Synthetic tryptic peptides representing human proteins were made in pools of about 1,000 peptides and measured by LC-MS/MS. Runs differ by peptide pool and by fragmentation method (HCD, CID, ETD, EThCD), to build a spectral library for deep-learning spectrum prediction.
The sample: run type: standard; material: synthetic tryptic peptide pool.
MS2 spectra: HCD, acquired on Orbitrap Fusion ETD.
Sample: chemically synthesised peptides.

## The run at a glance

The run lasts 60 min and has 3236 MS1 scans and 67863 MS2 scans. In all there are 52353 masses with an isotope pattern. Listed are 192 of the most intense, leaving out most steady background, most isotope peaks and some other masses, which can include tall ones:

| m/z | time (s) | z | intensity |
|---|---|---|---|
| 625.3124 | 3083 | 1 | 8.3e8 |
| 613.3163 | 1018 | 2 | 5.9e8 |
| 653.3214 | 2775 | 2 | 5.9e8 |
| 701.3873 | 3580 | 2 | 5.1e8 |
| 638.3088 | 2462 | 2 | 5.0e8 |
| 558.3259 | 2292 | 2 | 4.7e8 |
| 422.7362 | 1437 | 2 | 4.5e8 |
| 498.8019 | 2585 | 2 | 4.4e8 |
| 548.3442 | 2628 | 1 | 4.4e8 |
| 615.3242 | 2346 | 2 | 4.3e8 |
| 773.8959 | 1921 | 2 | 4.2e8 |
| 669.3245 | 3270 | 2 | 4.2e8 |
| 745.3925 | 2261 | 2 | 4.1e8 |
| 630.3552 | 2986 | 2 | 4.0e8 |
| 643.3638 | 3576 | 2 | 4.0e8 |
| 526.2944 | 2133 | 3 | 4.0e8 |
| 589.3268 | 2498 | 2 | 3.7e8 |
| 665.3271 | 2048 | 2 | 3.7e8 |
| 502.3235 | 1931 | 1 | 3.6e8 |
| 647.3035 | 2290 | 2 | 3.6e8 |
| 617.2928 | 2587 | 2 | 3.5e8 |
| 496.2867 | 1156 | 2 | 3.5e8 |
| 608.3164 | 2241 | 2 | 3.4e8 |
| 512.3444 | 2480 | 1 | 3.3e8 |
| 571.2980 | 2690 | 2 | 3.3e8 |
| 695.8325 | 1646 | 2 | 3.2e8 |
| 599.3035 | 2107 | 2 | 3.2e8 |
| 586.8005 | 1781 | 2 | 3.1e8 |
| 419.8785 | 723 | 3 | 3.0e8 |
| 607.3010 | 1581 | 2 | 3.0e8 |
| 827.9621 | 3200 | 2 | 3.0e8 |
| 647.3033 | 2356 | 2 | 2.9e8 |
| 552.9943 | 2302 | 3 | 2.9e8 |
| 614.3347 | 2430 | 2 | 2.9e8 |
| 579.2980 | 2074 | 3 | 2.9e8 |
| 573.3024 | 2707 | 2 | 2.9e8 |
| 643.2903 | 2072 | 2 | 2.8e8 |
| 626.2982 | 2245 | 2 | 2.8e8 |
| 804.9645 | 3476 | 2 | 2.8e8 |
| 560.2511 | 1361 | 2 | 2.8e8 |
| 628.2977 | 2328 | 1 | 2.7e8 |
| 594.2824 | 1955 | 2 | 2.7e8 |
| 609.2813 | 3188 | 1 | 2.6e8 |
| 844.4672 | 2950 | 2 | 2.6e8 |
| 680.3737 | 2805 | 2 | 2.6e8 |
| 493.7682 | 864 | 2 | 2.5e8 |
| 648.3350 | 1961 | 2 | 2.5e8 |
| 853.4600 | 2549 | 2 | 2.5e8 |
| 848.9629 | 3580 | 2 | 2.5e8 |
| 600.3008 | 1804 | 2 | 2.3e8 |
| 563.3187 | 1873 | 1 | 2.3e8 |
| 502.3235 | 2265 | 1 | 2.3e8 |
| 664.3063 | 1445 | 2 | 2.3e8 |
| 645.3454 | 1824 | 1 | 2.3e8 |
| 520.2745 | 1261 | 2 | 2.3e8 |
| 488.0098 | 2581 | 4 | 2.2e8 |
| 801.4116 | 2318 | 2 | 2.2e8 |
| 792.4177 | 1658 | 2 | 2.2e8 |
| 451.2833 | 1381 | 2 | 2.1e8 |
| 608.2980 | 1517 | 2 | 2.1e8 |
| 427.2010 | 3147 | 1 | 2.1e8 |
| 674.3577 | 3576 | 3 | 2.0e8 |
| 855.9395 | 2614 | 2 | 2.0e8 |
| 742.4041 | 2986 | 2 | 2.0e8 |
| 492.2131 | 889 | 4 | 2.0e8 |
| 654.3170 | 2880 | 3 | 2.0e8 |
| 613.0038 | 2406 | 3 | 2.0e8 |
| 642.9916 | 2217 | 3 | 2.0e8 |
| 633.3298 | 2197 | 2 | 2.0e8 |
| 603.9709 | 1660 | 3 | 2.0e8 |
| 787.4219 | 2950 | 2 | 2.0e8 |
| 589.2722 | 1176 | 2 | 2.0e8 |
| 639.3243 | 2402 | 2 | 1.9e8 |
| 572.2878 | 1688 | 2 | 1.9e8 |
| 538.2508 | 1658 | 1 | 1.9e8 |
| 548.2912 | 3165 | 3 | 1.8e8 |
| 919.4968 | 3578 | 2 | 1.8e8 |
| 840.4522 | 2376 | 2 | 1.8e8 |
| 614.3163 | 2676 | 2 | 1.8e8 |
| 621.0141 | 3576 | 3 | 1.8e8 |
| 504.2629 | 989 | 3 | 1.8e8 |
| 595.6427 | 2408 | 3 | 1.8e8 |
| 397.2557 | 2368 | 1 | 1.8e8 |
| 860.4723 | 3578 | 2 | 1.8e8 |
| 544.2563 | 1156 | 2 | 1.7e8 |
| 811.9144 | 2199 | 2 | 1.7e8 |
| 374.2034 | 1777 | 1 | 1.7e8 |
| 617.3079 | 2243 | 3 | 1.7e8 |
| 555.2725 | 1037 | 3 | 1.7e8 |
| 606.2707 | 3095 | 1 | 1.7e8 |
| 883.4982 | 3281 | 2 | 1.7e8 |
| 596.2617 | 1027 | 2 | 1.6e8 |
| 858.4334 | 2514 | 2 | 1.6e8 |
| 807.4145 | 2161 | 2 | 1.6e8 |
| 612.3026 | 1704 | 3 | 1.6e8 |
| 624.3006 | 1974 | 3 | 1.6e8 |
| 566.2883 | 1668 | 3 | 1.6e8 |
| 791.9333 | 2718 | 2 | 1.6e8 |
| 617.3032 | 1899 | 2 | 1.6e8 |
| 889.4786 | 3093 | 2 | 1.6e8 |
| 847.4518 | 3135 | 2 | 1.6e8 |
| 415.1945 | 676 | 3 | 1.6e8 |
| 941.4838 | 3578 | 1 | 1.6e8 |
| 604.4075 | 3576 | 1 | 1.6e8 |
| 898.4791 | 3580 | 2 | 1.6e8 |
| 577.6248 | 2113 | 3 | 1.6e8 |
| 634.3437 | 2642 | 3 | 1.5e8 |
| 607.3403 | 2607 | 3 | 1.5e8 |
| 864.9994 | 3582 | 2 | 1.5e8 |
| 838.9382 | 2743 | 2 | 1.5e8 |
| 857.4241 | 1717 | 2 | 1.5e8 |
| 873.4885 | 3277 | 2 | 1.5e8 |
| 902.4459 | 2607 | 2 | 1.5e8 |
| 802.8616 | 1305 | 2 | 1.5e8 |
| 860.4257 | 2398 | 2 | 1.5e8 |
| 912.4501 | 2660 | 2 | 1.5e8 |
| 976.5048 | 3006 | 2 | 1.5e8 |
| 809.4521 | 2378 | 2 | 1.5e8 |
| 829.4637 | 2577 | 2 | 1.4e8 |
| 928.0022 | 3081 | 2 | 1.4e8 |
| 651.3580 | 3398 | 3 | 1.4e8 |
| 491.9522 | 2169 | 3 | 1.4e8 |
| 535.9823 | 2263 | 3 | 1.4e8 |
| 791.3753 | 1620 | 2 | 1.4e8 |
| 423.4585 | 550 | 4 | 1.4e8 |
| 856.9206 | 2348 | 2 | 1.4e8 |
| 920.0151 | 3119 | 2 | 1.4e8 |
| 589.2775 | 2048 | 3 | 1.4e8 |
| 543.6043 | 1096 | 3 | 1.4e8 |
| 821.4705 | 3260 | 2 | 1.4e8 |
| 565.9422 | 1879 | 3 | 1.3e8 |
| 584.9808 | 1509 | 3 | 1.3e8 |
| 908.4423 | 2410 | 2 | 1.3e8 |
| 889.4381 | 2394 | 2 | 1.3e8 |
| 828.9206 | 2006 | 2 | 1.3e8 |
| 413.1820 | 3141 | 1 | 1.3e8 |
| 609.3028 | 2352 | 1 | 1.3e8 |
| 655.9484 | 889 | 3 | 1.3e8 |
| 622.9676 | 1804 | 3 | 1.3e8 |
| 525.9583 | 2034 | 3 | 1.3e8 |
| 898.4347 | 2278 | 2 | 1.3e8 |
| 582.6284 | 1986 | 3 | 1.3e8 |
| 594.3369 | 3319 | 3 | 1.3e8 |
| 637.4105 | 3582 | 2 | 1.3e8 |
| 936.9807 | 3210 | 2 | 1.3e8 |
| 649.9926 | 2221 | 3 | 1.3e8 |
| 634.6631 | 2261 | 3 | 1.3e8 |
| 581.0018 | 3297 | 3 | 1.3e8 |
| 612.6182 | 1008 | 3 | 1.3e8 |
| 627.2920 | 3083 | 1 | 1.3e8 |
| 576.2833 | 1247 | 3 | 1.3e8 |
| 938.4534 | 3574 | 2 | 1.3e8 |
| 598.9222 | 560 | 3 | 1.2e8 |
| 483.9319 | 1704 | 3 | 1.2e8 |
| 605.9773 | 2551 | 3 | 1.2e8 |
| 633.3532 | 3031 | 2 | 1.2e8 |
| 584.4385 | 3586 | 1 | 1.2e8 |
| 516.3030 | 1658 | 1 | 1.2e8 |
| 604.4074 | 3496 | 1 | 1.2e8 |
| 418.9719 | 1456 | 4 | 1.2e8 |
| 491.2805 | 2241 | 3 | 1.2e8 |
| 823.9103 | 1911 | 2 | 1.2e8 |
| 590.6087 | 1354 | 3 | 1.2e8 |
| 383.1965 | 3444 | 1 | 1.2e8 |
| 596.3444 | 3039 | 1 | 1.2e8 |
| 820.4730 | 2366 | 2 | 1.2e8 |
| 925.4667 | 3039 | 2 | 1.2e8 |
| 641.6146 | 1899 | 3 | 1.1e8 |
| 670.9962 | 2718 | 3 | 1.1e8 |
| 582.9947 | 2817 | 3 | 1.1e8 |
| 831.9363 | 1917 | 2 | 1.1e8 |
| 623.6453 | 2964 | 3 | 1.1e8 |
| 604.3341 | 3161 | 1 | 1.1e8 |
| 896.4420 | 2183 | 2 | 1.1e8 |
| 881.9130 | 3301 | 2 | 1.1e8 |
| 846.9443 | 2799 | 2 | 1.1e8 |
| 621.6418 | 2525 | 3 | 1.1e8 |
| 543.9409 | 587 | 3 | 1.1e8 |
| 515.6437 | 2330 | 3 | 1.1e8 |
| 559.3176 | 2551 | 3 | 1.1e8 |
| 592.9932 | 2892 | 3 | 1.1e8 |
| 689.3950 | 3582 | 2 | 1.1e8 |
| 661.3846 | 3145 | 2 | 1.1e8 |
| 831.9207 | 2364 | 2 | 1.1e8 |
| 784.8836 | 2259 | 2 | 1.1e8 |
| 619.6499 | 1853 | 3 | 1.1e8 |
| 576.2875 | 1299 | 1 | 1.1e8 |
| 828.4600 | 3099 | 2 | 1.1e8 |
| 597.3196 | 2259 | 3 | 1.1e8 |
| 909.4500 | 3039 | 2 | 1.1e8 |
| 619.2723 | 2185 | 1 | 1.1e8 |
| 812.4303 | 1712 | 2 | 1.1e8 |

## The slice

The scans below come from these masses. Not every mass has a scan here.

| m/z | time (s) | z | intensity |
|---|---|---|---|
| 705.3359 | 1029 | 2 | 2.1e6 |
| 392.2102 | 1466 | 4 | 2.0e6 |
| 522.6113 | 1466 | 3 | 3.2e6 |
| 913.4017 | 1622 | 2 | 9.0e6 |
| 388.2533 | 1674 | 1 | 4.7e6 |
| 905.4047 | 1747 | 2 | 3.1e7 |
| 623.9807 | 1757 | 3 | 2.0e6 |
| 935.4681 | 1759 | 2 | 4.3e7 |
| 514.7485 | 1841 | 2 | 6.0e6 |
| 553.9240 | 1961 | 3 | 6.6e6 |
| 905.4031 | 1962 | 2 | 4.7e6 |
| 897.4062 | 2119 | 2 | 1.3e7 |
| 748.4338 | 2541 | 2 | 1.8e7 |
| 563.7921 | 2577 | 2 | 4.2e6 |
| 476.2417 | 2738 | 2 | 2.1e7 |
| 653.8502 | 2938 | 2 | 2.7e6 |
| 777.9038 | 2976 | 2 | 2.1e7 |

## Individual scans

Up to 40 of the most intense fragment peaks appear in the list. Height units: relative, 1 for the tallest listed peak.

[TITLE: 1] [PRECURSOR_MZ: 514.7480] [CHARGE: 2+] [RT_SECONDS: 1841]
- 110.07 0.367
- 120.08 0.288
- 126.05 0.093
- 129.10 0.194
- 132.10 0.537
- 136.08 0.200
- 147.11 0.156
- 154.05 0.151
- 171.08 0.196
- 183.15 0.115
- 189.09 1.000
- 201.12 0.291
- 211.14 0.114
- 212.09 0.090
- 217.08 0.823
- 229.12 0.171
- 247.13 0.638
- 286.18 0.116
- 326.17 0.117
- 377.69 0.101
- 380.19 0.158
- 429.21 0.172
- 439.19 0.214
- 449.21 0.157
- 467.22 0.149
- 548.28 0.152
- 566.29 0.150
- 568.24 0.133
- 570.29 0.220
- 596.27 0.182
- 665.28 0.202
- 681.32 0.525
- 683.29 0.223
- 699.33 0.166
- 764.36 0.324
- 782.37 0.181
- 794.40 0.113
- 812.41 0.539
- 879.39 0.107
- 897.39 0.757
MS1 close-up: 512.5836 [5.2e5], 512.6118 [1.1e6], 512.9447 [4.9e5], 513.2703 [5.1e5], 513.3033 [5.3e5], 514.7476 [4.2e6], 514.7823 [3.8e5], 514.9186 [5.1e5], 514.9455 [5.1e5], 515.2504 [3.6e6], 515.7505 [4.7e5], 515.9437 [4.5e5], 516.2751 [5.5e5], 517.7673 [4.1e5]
Possible peptides:
1. SELEHSVDL | 99%
Assignments: 110.07 -> H immonium | 132.10 -> y1 | 189.09 -> a2 | 217.08 -> b2 | 229.12 -> y2-H2O | 247.13 -> y2 | 380.19 -> int(LEH) | 439.19 -> int(HSVD) | 467.22 -> int(LEHS) | 570.29 -> y5 | 596.27 -> b5 | 665.28 -> b6-H2O | 681.32 -> y6-H2O | 683.29 -> b6 | 699.33 -> y6 | 764.36 -> b7-H2O | 782.37 -> b7 | 794.40 -> y7-H2O | 812.41 -> y7 | 897.39 -> b8

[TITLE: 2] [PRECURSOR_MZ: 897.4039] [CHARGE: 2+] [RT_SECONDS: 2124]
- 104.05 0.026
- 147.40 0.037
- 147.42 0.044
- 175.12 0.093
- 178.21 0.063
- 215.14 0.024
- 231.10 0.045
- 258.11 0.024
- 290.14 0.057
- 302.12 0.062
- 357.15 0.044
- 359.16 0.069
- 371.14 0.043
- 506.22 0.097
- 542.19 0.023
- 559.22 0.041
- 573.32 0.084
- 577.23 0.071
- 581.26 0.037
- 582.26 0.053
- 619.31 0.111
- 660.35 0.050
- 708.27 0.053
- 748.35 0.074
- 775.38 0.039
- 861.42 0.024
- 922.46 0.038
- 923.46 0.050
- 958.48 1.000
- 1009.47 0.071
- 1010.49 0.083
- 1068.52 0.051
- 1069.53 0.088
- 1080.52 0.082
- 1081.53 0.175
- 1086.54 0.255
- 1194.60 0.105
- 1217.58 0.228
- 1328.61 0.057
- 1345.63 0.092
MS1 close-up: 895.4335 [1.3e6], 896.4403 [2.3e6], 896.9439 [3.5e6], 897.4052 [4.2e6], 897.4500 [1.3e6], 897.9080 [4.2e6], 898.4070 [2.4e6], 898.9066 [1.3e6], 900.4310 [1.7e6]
Possible peptides:
1. MSTEQMQPLELSEDR | 99%
Assignments: 104.05 -> M immonium | 175.12 -> y1 | 231.10 -> int(TE) | 258.11 -> int(EQ) | 290.14 -> y2 | 302.12 -> b3-H2O | 359.16 -> int(TEQ) | 506.22 -> y4 | 559.22 -> b5-H2O | 577.23 -> b5 | 619.31 -> y5 | 708.27 -> b6 | 748.35 -> y6 | 861.42 -> y7 | 958.48 -> y8 | 1068.52 -> y9-H2O | 1069.53 -> y9-NH3 | 1086.54 -> y9 | 1217.58 -> y10 | 1328.61 -> y11-NH3 | 1345.63 -> y11
Probable co-eluting peptide: ELNNQIASFDSPSLEK, charge 2, m/z 896.44; its peaks: 573.32 -> y5 | 660.35 -> y6 | 775.38 -> y7 | 922.46 -> y8 | 1009.47 -> y9 | 1080.52 -> y10

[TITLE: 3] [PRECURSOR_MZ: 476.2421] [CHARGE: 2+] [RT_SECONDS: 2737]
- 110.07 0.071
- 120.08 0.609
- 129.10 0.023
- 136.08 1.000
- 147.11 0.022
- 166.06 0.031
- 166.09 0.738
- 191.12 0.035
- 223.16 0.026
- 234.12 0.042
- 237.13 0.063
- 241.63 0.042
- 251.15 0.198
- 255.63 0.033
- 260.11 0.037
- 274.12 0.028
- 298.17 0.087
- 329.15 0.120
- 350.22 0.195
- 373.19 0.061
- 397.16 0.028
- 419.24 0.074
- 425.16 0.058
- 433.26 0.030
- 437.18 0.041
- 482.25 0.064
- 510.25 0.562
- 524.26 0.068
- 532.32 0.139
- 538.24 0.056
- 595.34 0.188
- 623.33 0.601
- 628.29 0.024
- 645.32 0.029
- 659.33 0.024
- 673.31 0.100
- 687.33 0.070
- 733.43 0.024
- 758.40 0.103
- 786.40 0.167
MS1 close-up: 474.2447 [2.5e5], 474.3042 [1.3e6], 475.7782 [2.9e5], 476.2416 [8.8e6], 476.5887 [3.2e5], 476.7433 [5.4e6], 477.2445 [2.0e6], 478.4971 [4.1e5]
Possible peptides:
1. IHVC[Carbamidomethyl]LYF | 99%
Assignments: 110.07 -> H immonium | 120.08 -> F immonium | 136.08 -> Y immonium | 166.09 -> y1 | 223.16 -> a2 | 237.13 -> int(HV) | 251.15 -> b2 | 255.63 -> b4++ | 260.11 -> int(VC[Carbamidomethyl]) | 274.12 -> int(C[Carbamidomethyl]L) | 329.15 -> y2 | 350.22 -> b3 | 373.19 -> int(VC[Carbamidomethyl]L) | 397.16 -> int(HVC[Carbamidomethyl]) | 437.18 -> int(C[Carbamidomethyl]LY) | 482.25 -> a4 | 510.25 -> b4 | 595.34 -> a5 | 623.33 -> b5 | 758.40 -> a6 | 786.40 -> b6

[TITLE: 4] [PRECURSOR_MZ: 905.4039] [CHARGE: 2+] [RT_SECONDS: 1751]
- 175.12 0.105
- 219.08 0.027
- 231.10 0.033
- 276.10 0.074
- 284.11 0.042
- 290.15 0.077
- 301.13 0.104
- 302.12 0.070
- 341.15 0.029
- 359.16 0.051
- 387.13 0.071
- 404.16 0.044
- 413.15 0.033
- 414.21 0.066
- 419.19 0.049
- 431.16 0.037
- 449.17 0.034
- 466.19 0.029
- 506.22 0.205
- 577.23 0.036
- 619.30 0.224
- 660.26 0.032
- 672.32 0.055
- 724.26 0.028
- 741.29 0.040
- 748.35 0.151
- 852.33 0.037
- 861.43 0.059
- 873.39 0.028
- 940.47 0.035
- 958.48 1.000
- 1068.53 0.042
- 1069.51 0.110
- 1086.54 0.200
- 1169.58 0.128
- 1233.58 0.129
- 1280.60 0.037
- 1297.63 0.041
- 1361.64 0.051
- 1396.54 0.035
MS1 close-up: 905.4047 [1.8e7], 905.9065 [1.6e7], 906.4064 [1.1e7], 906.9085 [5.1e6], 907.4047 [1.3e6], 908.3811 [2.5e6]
Relative to scan 2, the neutral mass is about 16.00 Da heavier. The peaks in common include that scan's y1, y2, y4, y5, y6, y7, y8 and y9. Shifted by that mass: scan 2's b6 to 724.26, y10 to 1233.58, y11 to 1361.64.
Possible peptides:
1. MSTEQM[Oxidation]QPLELSEDR | 99%
Assignments: 175.12 -> y1 | 219.08 -> b2 | 231.10 -> int(TE) | 276.10 -> int(QM[Oxidation]) | 290.15 -> y2 | 302.12 -> b3-H2O | 341.15 -> int(TEQ-H2O) | 359.16 -> int(TEQ) | 404.16 -> int(QM[Oxidation]Q) | 419.19 -> y3 | 431.16 -> b4-H2O | 449.17 -> b4 | 506.22 -> y4 | 577.23 -> b5 | 619.30 -> y5 | 660.26 -> b6-CH4SO | 672.32 -> y11-H2O++ | 724.26 -> b6 | 748.35 -> y6 | 852.33 -> b7 | 861.43 -> y7 | 940.47 -> y8-H2O | 958.48 -> y8 | 1068.53 -> y9-H2O | 1069.51 -> y9-NH3 | 1086.54 -> y9 | 1169.58 -> y10-CH4SO | 1233.58 -> y10 | 1297.63 -> y11-CH4SO | 1361.64 -> y11

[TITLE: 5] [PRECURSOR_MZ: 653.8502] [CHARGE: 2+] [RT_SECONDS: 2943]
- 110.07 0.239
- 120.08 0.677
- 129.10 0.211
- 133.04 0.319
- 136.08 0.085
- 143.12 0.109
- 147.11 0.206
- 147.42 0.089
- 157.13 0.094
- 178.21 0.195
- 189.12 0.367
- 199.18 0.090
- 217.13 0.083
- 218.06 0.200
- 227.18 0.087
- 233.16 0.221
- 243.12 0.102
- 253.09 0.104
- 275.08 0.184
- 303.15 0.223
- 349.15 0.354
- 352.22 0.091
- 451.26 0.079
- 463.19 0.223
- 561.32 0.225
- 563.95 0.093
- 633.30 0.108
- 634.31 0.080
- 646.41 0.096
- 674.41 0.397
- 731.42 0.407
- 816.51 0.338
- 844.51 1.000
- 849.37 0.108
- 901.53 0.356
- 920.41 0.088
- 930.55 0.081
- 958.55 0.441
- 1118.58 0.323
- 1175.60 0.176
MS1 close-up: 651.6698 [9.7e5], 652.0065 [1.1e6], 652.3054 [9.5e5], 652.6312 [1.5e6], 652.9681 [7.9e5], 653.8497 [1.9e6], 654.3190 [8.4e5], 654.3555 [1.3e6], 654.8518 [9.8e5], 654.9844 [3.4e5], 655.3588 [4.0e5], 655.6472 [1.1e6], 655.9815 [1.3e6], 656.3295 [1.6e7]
Possible peptides:
1. SRLGFLGLGGC[Carbamidomethyl]GL | 99%
Assignments: 120.08 -> F immonium | 133.04 -> C(cam) immonium | 189.12 -> y2 | 218.06 -> int(GC[Carbamidomethyl]) | 275.08 -> int(GGC[Carbamidomethyl]) | 349.15 -> y3 | 451.26 -> b9++ | 463.19 -> y5 | 561.32 -> b5 | 633.30 -> y7 | 646.41 -> a6 | 674.41 -> b6 | 731.42 -> b7 | 816.51 -> a8 | 844.51 -> b8 | 901.53 -> b9 | 930.55 -> a10 | 958.55 -> b10 | 1118.58 -> b11 | 1175.60 -> b12

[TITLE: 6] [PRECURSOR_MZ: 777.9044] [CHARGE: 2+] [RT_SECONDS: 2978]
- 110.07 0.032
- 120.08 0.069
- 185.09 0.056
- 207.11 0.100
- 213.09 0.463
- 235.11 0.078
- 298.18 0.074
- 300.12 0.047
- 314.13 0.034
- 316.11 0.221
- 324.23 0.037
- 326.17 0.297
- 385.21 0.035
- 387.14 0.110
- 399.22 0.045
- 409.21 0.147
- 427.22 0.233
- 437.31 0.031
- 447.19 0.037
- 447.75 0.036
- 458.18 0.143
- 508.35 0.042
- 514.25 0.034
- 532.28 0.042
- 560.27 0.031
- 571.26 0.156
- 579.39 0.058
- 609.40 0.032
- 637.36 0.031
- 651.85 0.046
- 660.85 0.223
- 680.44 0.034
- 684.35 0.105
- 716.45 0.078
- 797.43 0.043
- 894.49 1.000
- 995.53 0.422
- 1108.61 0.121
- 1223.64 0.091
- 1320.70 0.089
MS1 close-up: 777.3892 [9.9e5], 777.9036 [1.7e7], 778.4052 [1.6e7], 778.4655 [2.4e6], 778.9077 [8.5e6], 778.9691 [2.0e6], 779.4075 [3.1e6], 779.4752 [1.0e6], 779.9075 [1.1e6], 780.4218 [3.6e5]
Possible peptides:
1. FSPDITPIILAAHC[Carbamidomethyl] | 99%
Assignments: 110.07 -> H immonium | 120.08 -> F immonium | 185.09 -> int(SP) | 207.11 -> a2 | 213.09 -> int(PD) | 235.11 -> b2 | 300.12 -> int(SPD) | 316.11 -> y2 | 324.23 -> int(PII) | 326.17 -> int(PDI) | 387.14 -> y3 | 399.22 -> y7++ | 427.22 -> int(PDIT) | 437.31 -> int(PIIL) | 447.19 -> b4 | 447.75 -> y8++ | 458.18 -> y4 | 508.35 -> int(PIILA) | 532.28 -> a5 | 560.27 -> b5 | 571.26 -> y5 | 579.39 -> int(PIILAA) | 637.36 -> int(PDITPI) | 651.85 -> y12-H2O++ | 660.85 -> y12++ | 684.35 -> y6 | 797.43 -> y7 | 894.49 -> y8 | 995.53 -> y9 | 1108.61 -> y10 | 1223.64 -> y11 | 1320.70 -> y12

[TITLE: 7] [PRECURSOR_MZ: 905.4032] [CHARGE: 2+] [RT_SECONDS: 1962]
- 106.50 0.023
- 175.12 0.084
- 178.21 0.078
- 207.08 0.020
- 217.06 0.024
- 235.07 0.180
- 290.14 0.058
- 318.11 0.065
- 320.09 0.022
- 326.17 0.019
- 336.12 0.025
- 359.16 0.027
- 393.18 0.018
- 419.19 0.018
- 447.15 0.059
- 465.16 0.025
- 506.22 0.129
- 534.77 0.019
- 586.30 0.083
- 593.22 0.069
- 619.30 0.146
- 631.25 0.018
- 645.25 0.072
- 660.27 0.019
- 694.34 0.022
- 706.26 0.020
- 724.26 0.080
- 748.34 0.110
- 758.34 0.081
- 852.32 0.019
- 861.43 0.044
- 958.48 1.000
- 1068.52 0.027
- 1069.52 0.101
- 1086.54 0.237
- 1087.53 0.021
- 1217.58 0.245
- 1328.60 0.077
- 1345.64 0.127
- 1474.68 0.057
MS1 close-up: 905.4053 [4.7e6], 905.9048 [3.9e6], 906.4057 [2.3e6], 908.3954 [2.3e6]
Same precursor as scan 4, but 4 min later. A modification may sit on another residue here, which would move the fragments between the two sites. Recurring here: scan 4's y2, y3, y4, y5, y6, y7, y8 and y9.
Possible peptides:
1. M[Oxidation]STEQMQPLELSEDR | 99%
Assignments: 175.12 -> y1 | 207.08 -> a2 | 217.06 -> b2-H2O | 235.07 -> b2 | 290.14 -> y2 | 318.11 -> b3-H2O | 336.12 -> b3 | 359.16 -> int(TEQ) | 419.19 -> y3 | 447.15 -> b4-H2O | 465.16 -> b4 | 506.22 -> y4 | 534.77 -> y9-H2O++ | 593.22 -> b5 | 619.30 -> y5 | 660.27 -> b6-CH4SO | 706.26 -> b6-H2O | 724.26 -> b6 | 748.34 -> y6 | 852.32 -> b7 | 861.43 -> y7 | 958.48 -> y8 | 1068.52 -> y9-H2O | 1069.52 -> y9-NH3 | 1086.54 -> y9 | 1087.53 -> y9 M+1 | 1217.58 -> y10 | 1328.60 -> y11-NH3 | 1345.64 -> y11 | 1474.68 -> y12

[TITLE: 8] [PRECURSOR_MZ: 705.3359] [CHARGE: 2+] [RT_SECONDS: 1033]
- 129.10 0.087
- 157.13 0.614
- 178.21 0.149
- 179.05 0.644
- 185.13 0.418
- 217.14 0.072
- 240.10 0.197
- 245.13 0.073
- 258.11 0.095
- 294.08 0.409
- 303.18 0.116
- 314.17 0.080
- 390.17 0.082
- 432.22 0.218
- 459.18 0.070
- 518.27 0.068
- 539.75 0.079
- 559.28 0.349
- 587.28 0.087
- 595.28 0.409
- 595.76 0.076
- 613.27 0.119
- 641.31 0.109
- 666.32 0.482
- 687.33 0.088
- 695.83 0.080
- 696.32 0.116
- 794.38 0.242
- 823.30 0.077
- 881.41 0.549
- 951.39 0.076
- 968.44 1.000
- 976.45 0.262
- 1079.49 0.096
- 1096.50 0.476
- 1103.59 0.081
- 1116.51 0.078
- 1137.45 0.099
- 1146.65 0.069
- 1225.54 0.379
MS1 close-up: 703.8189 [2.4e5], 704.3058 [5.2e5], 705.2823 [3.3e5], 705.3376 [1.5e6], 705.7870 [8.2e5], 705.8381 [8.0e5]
Possible peptides:
1. AIEQSSQAYEQR | 99%
Assignments: 157.13 -> a2 | 185.13 -> b2 | 240.10 -> int(EQ-H2O) | 258.11 -> int(EQ) | 303.18 -> y2 | 314.17 -> b3 | 432.22 -> y3 | 539.75 -> y9-H2O++ | 595.28 -> y4 | 613.27 -> y10++ | 666.32 -> y5 | 696.32 -> parent-H2O++ | 794.38 -> y6 | 881.41 -> y7 | 968.44 -> y8 | 1079.49 -> y9-NH3 | 1096.50 -> y9 | 1225.54 -> y10

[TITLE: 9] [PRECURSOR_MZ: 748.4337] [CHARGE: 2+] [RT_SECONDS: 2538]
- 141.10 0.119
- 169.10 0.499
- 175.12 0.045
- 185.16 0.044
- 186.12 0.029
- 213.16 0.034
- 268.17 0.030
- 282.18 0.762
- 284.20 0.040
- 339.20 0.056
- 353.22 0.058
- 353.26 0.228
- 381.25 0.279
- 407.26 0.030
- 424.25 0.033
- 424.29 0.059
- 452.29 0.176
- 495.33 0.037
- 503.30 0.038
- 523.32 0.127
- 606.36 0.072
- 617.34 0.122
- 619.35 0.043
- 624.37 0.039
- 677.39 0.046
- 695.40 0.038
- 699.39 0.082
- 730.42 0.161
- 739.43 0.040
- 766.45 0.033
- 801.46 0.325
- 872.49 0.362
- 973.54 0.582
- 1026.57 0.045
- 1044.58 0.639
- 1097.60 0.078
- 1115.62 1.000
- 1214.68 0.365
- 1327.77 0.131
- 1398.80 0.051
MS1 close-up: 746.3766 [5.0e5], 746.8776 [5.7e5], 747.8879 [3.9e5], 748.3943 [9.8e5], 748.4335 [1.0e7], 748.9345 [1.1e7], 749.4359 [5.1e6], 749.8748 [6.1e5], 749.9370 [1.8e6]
Possible peptides:
1. PALVAATAALNTLNR | 99%
Assignments: 141.10 -> a2 | 169.10 -> b2 | 175.12 -> y1 | 185.16 -> int(LV-CO) | 213.16 -> int(LV) | 282.18 -> b3 | 284.20 -> int(ALV) | 353.26 -> a4 | 381.25 -> b4 | 424.29 -> a5 | 452.29 -> b5 | 495.33 -> a6 | 503.30 -> y4 | 523.32 -> b6 | 606.36 -> b7-H2O | 617.34 -> y5 | 624.37 -> b7 | 677.39 -> b8-H2O | 730.42 -> y6 | 739.43 -> parent-H2O++ | 766.45 -> b9 | 801.46 -> y7 | 872.49 -> y8 | 973.54 -> y9 | 1026.57 -> y10-H2O | 1044.58 -> y10 | 1097.60 -> y11-H2O | 1115.62 -> y11 | 1214.68 -> y12 | 1327.77 -> y13 | 1398.80 -> y14

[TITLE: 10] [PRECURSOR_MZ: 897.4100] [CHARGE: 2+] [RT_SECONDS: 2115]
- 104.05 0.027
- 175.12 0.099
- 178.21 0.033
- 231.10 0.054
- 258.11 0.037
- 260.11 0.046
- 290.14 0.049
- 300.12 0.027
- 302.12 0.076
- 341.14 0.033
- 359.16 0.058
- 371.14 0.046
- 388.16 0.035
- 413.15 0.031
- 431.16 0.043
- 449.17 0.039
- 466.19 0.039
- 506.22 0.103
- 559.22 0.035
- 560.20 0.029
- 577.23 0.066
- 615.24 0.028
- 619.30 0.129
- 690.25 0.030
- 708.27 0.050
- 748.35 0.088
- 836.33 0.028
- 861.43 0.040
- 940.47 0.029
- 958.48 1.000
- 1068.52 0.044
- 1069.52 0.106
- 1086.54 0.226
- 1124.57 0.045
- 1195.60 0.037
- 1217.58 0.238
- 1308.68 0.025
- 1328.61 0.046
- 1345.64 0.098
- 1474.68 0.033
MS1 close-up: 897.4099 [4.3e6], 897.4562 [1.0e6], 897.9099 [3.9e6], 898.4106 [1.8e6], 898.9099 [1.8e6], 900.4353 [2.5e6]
The same precursor as scan 2 and at about the same time. Recurring here: that scan's y4, y5, y6, y7, y8, y9, y10 and y11.
Possible peptides:
1. MSTEQMQPLELSEDR | 99%
Assignments: 104.05 -> M immonium | 175.12 -> y1 | 231.10 -> int(TE) | 258.11 -> int(EQ) | 260.11 -> int(QM) | 290.14 -> y2 | 302.12 -> b3-H2O | 341.14 -> int(TEQ-H2O) | 359.16 -> int(TEQ) | 388.16 -> int(QMQ) | 431.16 -> b4-H2O | 449.17 -> b4 | 506.22 -> y4 | 559.22 -> b5-H2O | 560.20 -> b5-NH3 | 577.23 -> b5 | 619.30 -> y5 | 690.25 -> b6-H2O | 708.27 -> b6 | 748.35 -> y6 | 836.33 -> b7 | 861.43 -> y7 | 940.47 -> y8-H2O | 958.48 -> y8 | 1068.52 -> y9-H2O | 1069.52 -> y9-NH3 | 1086.54 -> y9 | 1217.58 -> y10 | 1328.61 -> y11-NH3 | 1345.64 -> y11 | 1474.68 -> y12

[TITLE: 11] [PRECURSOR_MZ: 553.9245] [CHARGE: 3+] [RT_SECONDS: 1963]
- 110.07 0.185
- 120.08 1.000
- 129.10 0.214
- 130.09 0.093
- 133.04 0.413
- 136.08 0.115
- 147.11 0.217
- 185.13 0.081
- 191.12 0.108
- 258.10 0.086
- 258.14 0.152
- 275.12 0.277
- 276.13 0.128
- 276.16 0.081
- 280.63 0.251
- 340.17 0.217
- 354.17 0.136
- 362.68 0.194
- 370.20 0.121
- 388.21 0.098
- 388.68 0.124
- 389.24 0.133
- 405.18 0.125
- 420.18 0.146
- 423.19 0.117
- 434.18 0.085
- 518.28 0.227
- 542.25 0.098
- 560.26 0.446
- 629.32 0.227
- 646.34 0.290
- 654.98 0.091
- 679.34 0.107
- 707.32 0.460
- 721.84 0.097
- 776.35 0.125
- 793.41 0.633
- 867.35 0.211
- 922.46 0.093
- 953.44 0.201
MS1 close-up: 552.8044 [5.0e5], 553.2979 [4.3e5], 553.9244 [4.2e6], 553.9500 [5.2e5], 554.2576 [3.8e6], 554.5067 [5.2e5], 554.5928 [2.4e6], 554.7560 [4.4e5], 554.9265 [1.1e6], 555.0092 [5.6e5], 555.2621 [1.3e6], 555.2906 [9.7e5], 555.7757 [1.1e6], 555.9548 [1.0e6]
Possible peptides:
1. HHIGDFC[Carbamidomethyl]FQEIEK | 99%
Assignments: 110.07 -> H immonium | 120.08 -> F immonium | 129.10 -> y1-H2O | 130.09 -> y1-NH3 | 133.04 -> C(cam) immonium | 147.11 -> y1 | 258.10 -> int(QE) | 258.14 -> y2-H2O | 275.12 -> b2 | 276.13 -> int(FQ) | 276.16 -> y2 | 280.63 -> b5++ | 354.17 -> b6++ | 370.20 -> b3-H2O | 388.21 -> b3 | 389.24 -> y3 | 405.18 -> int(FQE) | 423.19 -> int(HIGD) | 434.18 -> b7++ | 518.28 -> y4 | 560.26 -> b5 | 629.32 -> y5-NH3 | 646.34 -> y5 | 679.34 -> a6 | 707.32 -> b6 | 793.41 -> y6 | 867.35 -> b7 | 953.44 -> y7

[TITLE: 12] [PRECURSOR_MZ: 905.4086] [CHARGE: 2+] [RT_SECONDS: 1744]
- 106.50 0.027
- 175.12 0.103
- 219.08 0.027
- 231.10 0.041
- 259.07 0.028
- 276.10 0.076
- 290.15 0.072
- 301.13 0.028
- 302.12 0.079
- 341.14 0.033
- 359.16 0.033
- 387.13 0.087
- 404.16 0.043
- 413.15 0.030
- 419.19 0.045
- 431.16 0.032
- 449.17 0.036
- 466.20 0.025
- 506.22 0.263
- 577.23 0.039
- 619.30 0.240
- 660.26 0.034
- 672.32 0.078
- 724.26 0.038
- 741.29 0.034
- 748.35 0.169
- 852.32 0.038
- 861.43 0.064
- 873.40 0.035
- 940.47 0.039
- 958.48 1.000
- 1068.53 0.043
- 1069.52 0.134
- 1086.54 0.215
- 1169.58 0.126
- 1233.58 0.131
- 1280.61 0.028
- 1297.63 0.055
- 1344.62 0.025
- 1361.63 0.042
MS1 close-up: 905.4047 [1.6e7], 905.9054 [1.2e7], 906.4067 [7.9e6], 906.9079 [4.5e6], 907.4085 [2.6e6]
Same precursor as scan 4 and at about the same time. Recurring here: scan 4's y4, y5, y6, y7, y8, y9, y10 and y11.
Possible peptides:
1. MSTEQM[Oxidation]QPLELSEDR | 90%
Assignments: 175.12 -> y1 | 219.08 -> b2 | 231.10 -> int(TE) | 276.10 -> int(QM[Oxidation]) | 290.15 -> y2 | 302.12 -> b3-H2O | 341.14 -> int(TEQ-H2O) | 359.16 -> int(TEQ) | 404.16 -> int(QM[Oxidation]Q) | 419.19 -> y3 | 431.16 -> b4-H2O | 449.17 -> b4 | 506.22 -> y4 | 577.23 -> b5 | 619.30 -> y5 | 660.26 -> b6-CH4SO | 672.32 -> y11-H2O++ | 724.26 -> b6 | 748.35 -> y6 | 852.32 -> b7 | 861.43 -> y7 | 873.40 -> parent-CH4SO++ | 940.47 -> y8-H2O | 958.48 -> y8 | 1068.53 -> y9-H2O | 1069.52 -> y9-NH3 | 1086.54 -> y9 | 1169.58 -> y10-CH4SO | 1233.58 -> y10 | 1297.63 -> y11-CH4SO | 1344.62 -> y11-NH3 | 1361.63 -> y11

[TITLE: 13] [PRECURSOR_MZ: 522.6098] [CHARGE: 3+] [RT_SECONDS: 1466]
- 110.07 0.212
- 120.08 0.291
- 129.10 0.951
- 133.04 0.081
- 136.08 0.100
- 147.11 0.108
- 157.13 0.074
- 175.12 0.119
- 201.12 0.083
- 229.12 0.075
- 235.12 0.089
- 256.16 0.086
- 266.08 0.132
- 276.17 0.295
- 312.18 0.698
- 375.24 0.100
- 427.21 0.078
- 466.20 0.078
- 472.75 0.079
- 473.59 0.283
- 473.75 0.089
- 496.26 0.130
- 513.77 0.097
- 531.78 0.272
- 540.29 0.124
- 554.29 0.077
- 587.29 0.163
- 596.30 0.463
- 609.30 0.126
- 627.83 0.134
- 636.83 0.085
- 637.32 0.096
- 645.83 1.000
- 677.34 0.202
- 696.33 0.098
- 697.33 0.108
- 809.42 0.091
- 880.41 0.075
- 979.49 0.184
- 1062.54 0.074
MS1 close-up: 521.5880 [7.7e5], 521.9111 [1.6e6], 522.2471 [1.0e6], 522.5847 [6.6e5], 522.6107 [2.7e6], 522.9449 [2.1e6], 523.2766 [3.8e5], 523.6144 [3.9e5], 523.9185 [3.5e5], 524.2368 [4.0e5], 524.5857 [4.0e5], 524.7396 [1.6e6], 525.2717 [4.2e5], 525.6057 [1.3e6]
Possible peptides:
1. FKVEASNLHLDHR | 99%
Assignments: 110.07 -> H immonium | 120.08 -> F immonium | 175.12 -> y1 | 201.12 -> int(VE-CO) | 229.12 -> int(VE) | 276.17 -> b2 | 312.18 -> y2 | 375.24 -> b3 | 427.21 -> y3 | 473.59 -> y12+++ | 496.26 -> y8++ | 513.77 -> b9++ | 531.78 -> y9++ | 540.29 -> y4 | 587.29 -> y10-H2O++ | 596.30 -> y10++ | 627.83 -> b11++ | 636.83 -> y11-H2O++ | 637.32 -> y11-NH3++ | 645.83 -> y11++ | 677.34 -> y5 | 1062.54 -> y9

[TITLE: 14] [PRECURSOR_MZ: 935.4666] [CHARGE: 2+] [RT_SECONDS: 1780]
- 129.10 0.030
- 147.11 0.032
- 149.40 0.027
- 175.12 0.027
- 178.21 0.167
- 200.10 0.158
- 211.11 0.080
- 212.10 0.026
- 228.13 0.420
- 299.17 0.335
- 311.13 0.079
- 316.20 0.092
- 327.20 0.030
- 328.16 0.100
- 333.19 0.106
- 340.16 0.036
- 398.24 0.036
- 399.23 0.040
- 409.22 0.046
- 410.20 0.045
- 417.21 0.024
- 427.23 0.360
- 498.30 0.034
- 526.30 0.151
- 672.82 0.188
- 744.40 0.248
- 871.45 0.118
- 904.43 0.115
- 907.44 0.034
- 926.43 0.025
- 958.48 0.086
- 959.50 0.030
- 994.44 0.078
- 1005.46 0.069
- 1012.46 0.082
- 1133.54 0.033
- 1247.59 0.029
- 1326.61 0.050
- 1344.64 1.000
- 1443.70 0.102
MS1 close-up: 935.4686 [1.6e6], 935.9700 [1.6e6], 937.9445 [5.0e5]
Possible peptides:
1. VQAQVPNQTC[Carbamidomethyl]PNTVWK | 99%
Assignments: 129.10 -> y1-H2O | 147.11 -> y1 | 200.10 -> int(QA) | 211.11 -> b2-NH3 | 212.10 -> int(PN) | 228.13 -> b2 | 299.17 -> b3 | 328.16 -> int(QAQ) | 333.19 -> y2 | 340.16 -> int(PNQ) | 399.23 -> a4 | 409.22 -> b4-H2O | 410.20 -> b4-NH3 | 427.23 -> b4 | 498.30 -> a5 | 526.30 -> b5 | 672.82 -> y11++ | 744.40 -> y6 | 904.43 -> y7 | 1005.46 -> y8 | 1133.54 -> y9 | 1247.59 -> y10 | 1326.61 -> y11-H2O | 1344.64 -> y11 | 1443.70 -> y12

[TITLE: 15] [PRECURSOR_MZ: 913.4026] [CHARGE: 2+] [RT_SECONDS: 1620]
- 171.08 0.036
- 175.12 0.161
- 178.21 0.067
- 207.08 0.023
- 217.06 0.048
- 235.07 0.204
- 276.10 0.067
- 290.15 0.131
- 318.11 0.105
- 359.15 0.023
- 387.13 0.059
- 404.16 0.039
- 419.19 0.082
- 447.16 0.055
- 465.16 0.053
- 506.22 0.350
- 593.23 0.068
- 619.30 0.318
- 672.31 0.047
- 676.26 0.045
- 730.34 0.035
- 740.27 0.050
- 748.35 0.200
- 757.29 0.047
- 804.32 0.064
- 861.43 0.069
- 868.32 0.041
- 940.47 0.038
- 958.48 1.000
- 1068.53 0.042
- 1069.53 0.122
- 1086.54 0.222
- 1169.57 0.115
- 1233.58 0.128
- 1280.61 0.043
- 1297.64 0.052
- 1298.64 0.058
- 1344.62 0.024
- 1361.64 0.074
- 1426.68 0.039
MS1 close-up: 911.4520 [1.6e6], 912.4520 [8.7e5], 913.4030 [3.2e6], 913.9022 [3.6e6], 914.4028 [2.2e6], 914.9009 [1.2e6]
Compared with scan 12, this peptide measures about 15.99 Da heavier. Recurring here: scan 12's y4, y5, y6, y7, y8, y9, y10 and y11. Moved by the same mass: scan 12's b2 to 235.07, b4 to 465.16, b5 to 593.23, b7 to 868.32.
Possible peptides:
1. M[Oxidation]STEQM[Oxidation]QPLELSEDR | 99%
Assignments: 171.08 -> b2-CH4SO | 175.12 -> y1 | 207.08 -> a2 | 217.06 -> b2-H2O | 235.07 -> b2 | 276.10 -> int(QM[Oxidation]) | 290.15 -> y2 | 318.11 -> b3-H2O | 359.15 -> int(TEQ) | 404.16 -> int(QM[Oxidation]Q) | 419.19 -> y3 | 447.16 -> b4-H2O | 465.16 -> b4 | 506.22 -> y4 | 593.23 -> b5 | 619.30 -> y5 | 672.31 -> y11-H2O++ | 676.26 -> b6-CH4SO | 730.34 -> y6-H2O | 748.35 -> y6 | 804.32 -> b7-CH4SO | 861.43 -> y7 | 868.32 -> b7 | 940.47 -> y8-H2O | 958.48 -> y8 | 1068.53 -> y9-H2O | 1086.54 -> y9 | 1169.57 -> y10-CH4SO | 1233.58 -> y10 | 1297.64 -> y11-CH4SO | 1298.64 -> y11-CH4SO M+1 | 1344.62 -> y11-NH3 | 1361.64 -> y11 | 1426.68 -> y12-CH4SO

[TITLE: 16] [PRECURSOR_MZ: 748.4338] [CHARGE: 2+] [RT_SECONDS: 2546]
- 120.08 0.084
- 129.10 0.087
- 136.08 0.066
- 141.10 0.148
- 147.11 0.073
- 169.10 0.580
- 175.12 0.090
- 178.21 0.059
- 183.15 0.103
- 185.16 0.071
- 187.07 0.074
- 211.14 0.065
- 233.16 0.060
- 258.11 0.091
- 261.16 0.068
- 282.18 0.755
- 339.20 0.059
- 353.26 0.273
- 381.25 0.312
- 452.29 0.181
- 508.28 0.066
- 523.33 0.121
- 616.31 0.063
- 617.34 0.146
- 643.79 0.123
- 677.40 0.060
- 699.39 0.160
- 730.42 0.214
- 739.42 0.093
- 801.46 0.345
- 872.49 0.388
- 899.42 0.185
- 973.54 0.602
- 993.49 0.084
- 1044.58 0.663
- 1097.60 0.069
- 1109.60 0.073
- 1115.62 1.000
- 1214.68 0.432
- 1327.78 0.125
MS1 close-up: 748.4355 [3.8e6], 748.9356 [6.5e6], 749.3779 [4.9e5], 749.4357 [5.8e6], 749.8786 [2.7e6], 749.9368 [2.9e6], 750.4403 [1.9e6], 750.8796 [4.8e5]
Same precursor as scan 9 and at about the same time. The peaks in common include that scan's y6, y7, y8, y9, y10, y11, y12 and y13.
Possible peptides:
1. PALVAATAALNTLNR | 99%
Assignments: 141.10 -> a2 | 169.10 -> b2 | 175.12 -> y1 | 282.18 -> b3 | 353.26 -> a4 | 381.25 -> b4 | 452.29 -> b5 | 523.33 -> b6 | 617.34 -> y5 | 677.40 -> b8-H2O | 730.42 -> y6 | 739.42 -> parent-H2O++ | 801.46 -> y7 | 872.49 -> y8 | 973.54 -> y9 | 1044.58 -> y10 | 1097.60 -> y11-H2O | 1115.62 -> y11 | 1214.68 -> y12 | 1327.78 -> y13

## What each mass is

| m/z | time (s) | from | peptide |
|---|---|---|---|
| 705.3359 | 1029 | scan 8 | AIEQSSQAYEQR |
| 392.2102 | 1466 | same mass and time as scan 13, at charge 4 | FKVEASNLHLDHR |
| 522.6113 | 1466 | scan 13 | FKVEASNLHLDHR |
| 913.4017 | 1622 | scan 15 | M[Oxidation]STEQM[Oxidation]QPLELSEDR |
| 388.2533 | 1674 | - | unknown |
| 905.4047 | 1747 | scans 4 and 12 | MSTEQM[Oxidation]QPLELSEDR |
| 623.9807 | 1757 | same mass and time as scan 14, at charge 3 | VQAQVPNQTC[Carbamidomethyl]PNTVWK |
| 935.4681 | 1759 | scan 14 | VQAQVPNQTC[Carbamidomethyl]PNTVWK |
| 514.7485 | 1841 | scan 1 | SELEHSVDL |
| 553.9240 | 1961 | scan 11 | HHIGDFC[Carbamidomethyl]FQEIEK |
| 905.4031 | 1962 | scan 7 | M[Oxidation]STEQMQPLELSEDR |
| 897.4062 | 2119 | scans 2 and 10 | MSTEQMQPLELSEDR |
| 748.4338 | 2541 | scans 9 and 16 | PALVAATAALNTLNR |
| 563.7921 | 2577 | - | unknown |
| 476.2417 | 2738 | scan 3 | IHVC[Carbamidomethyl]LYF |
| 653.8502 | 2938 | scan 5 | SRLGFLGLGGC[Carbamidomethyl]GL |
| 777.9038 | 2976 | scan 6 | FSPDITPIILAAHC[Carbamidomethyl] |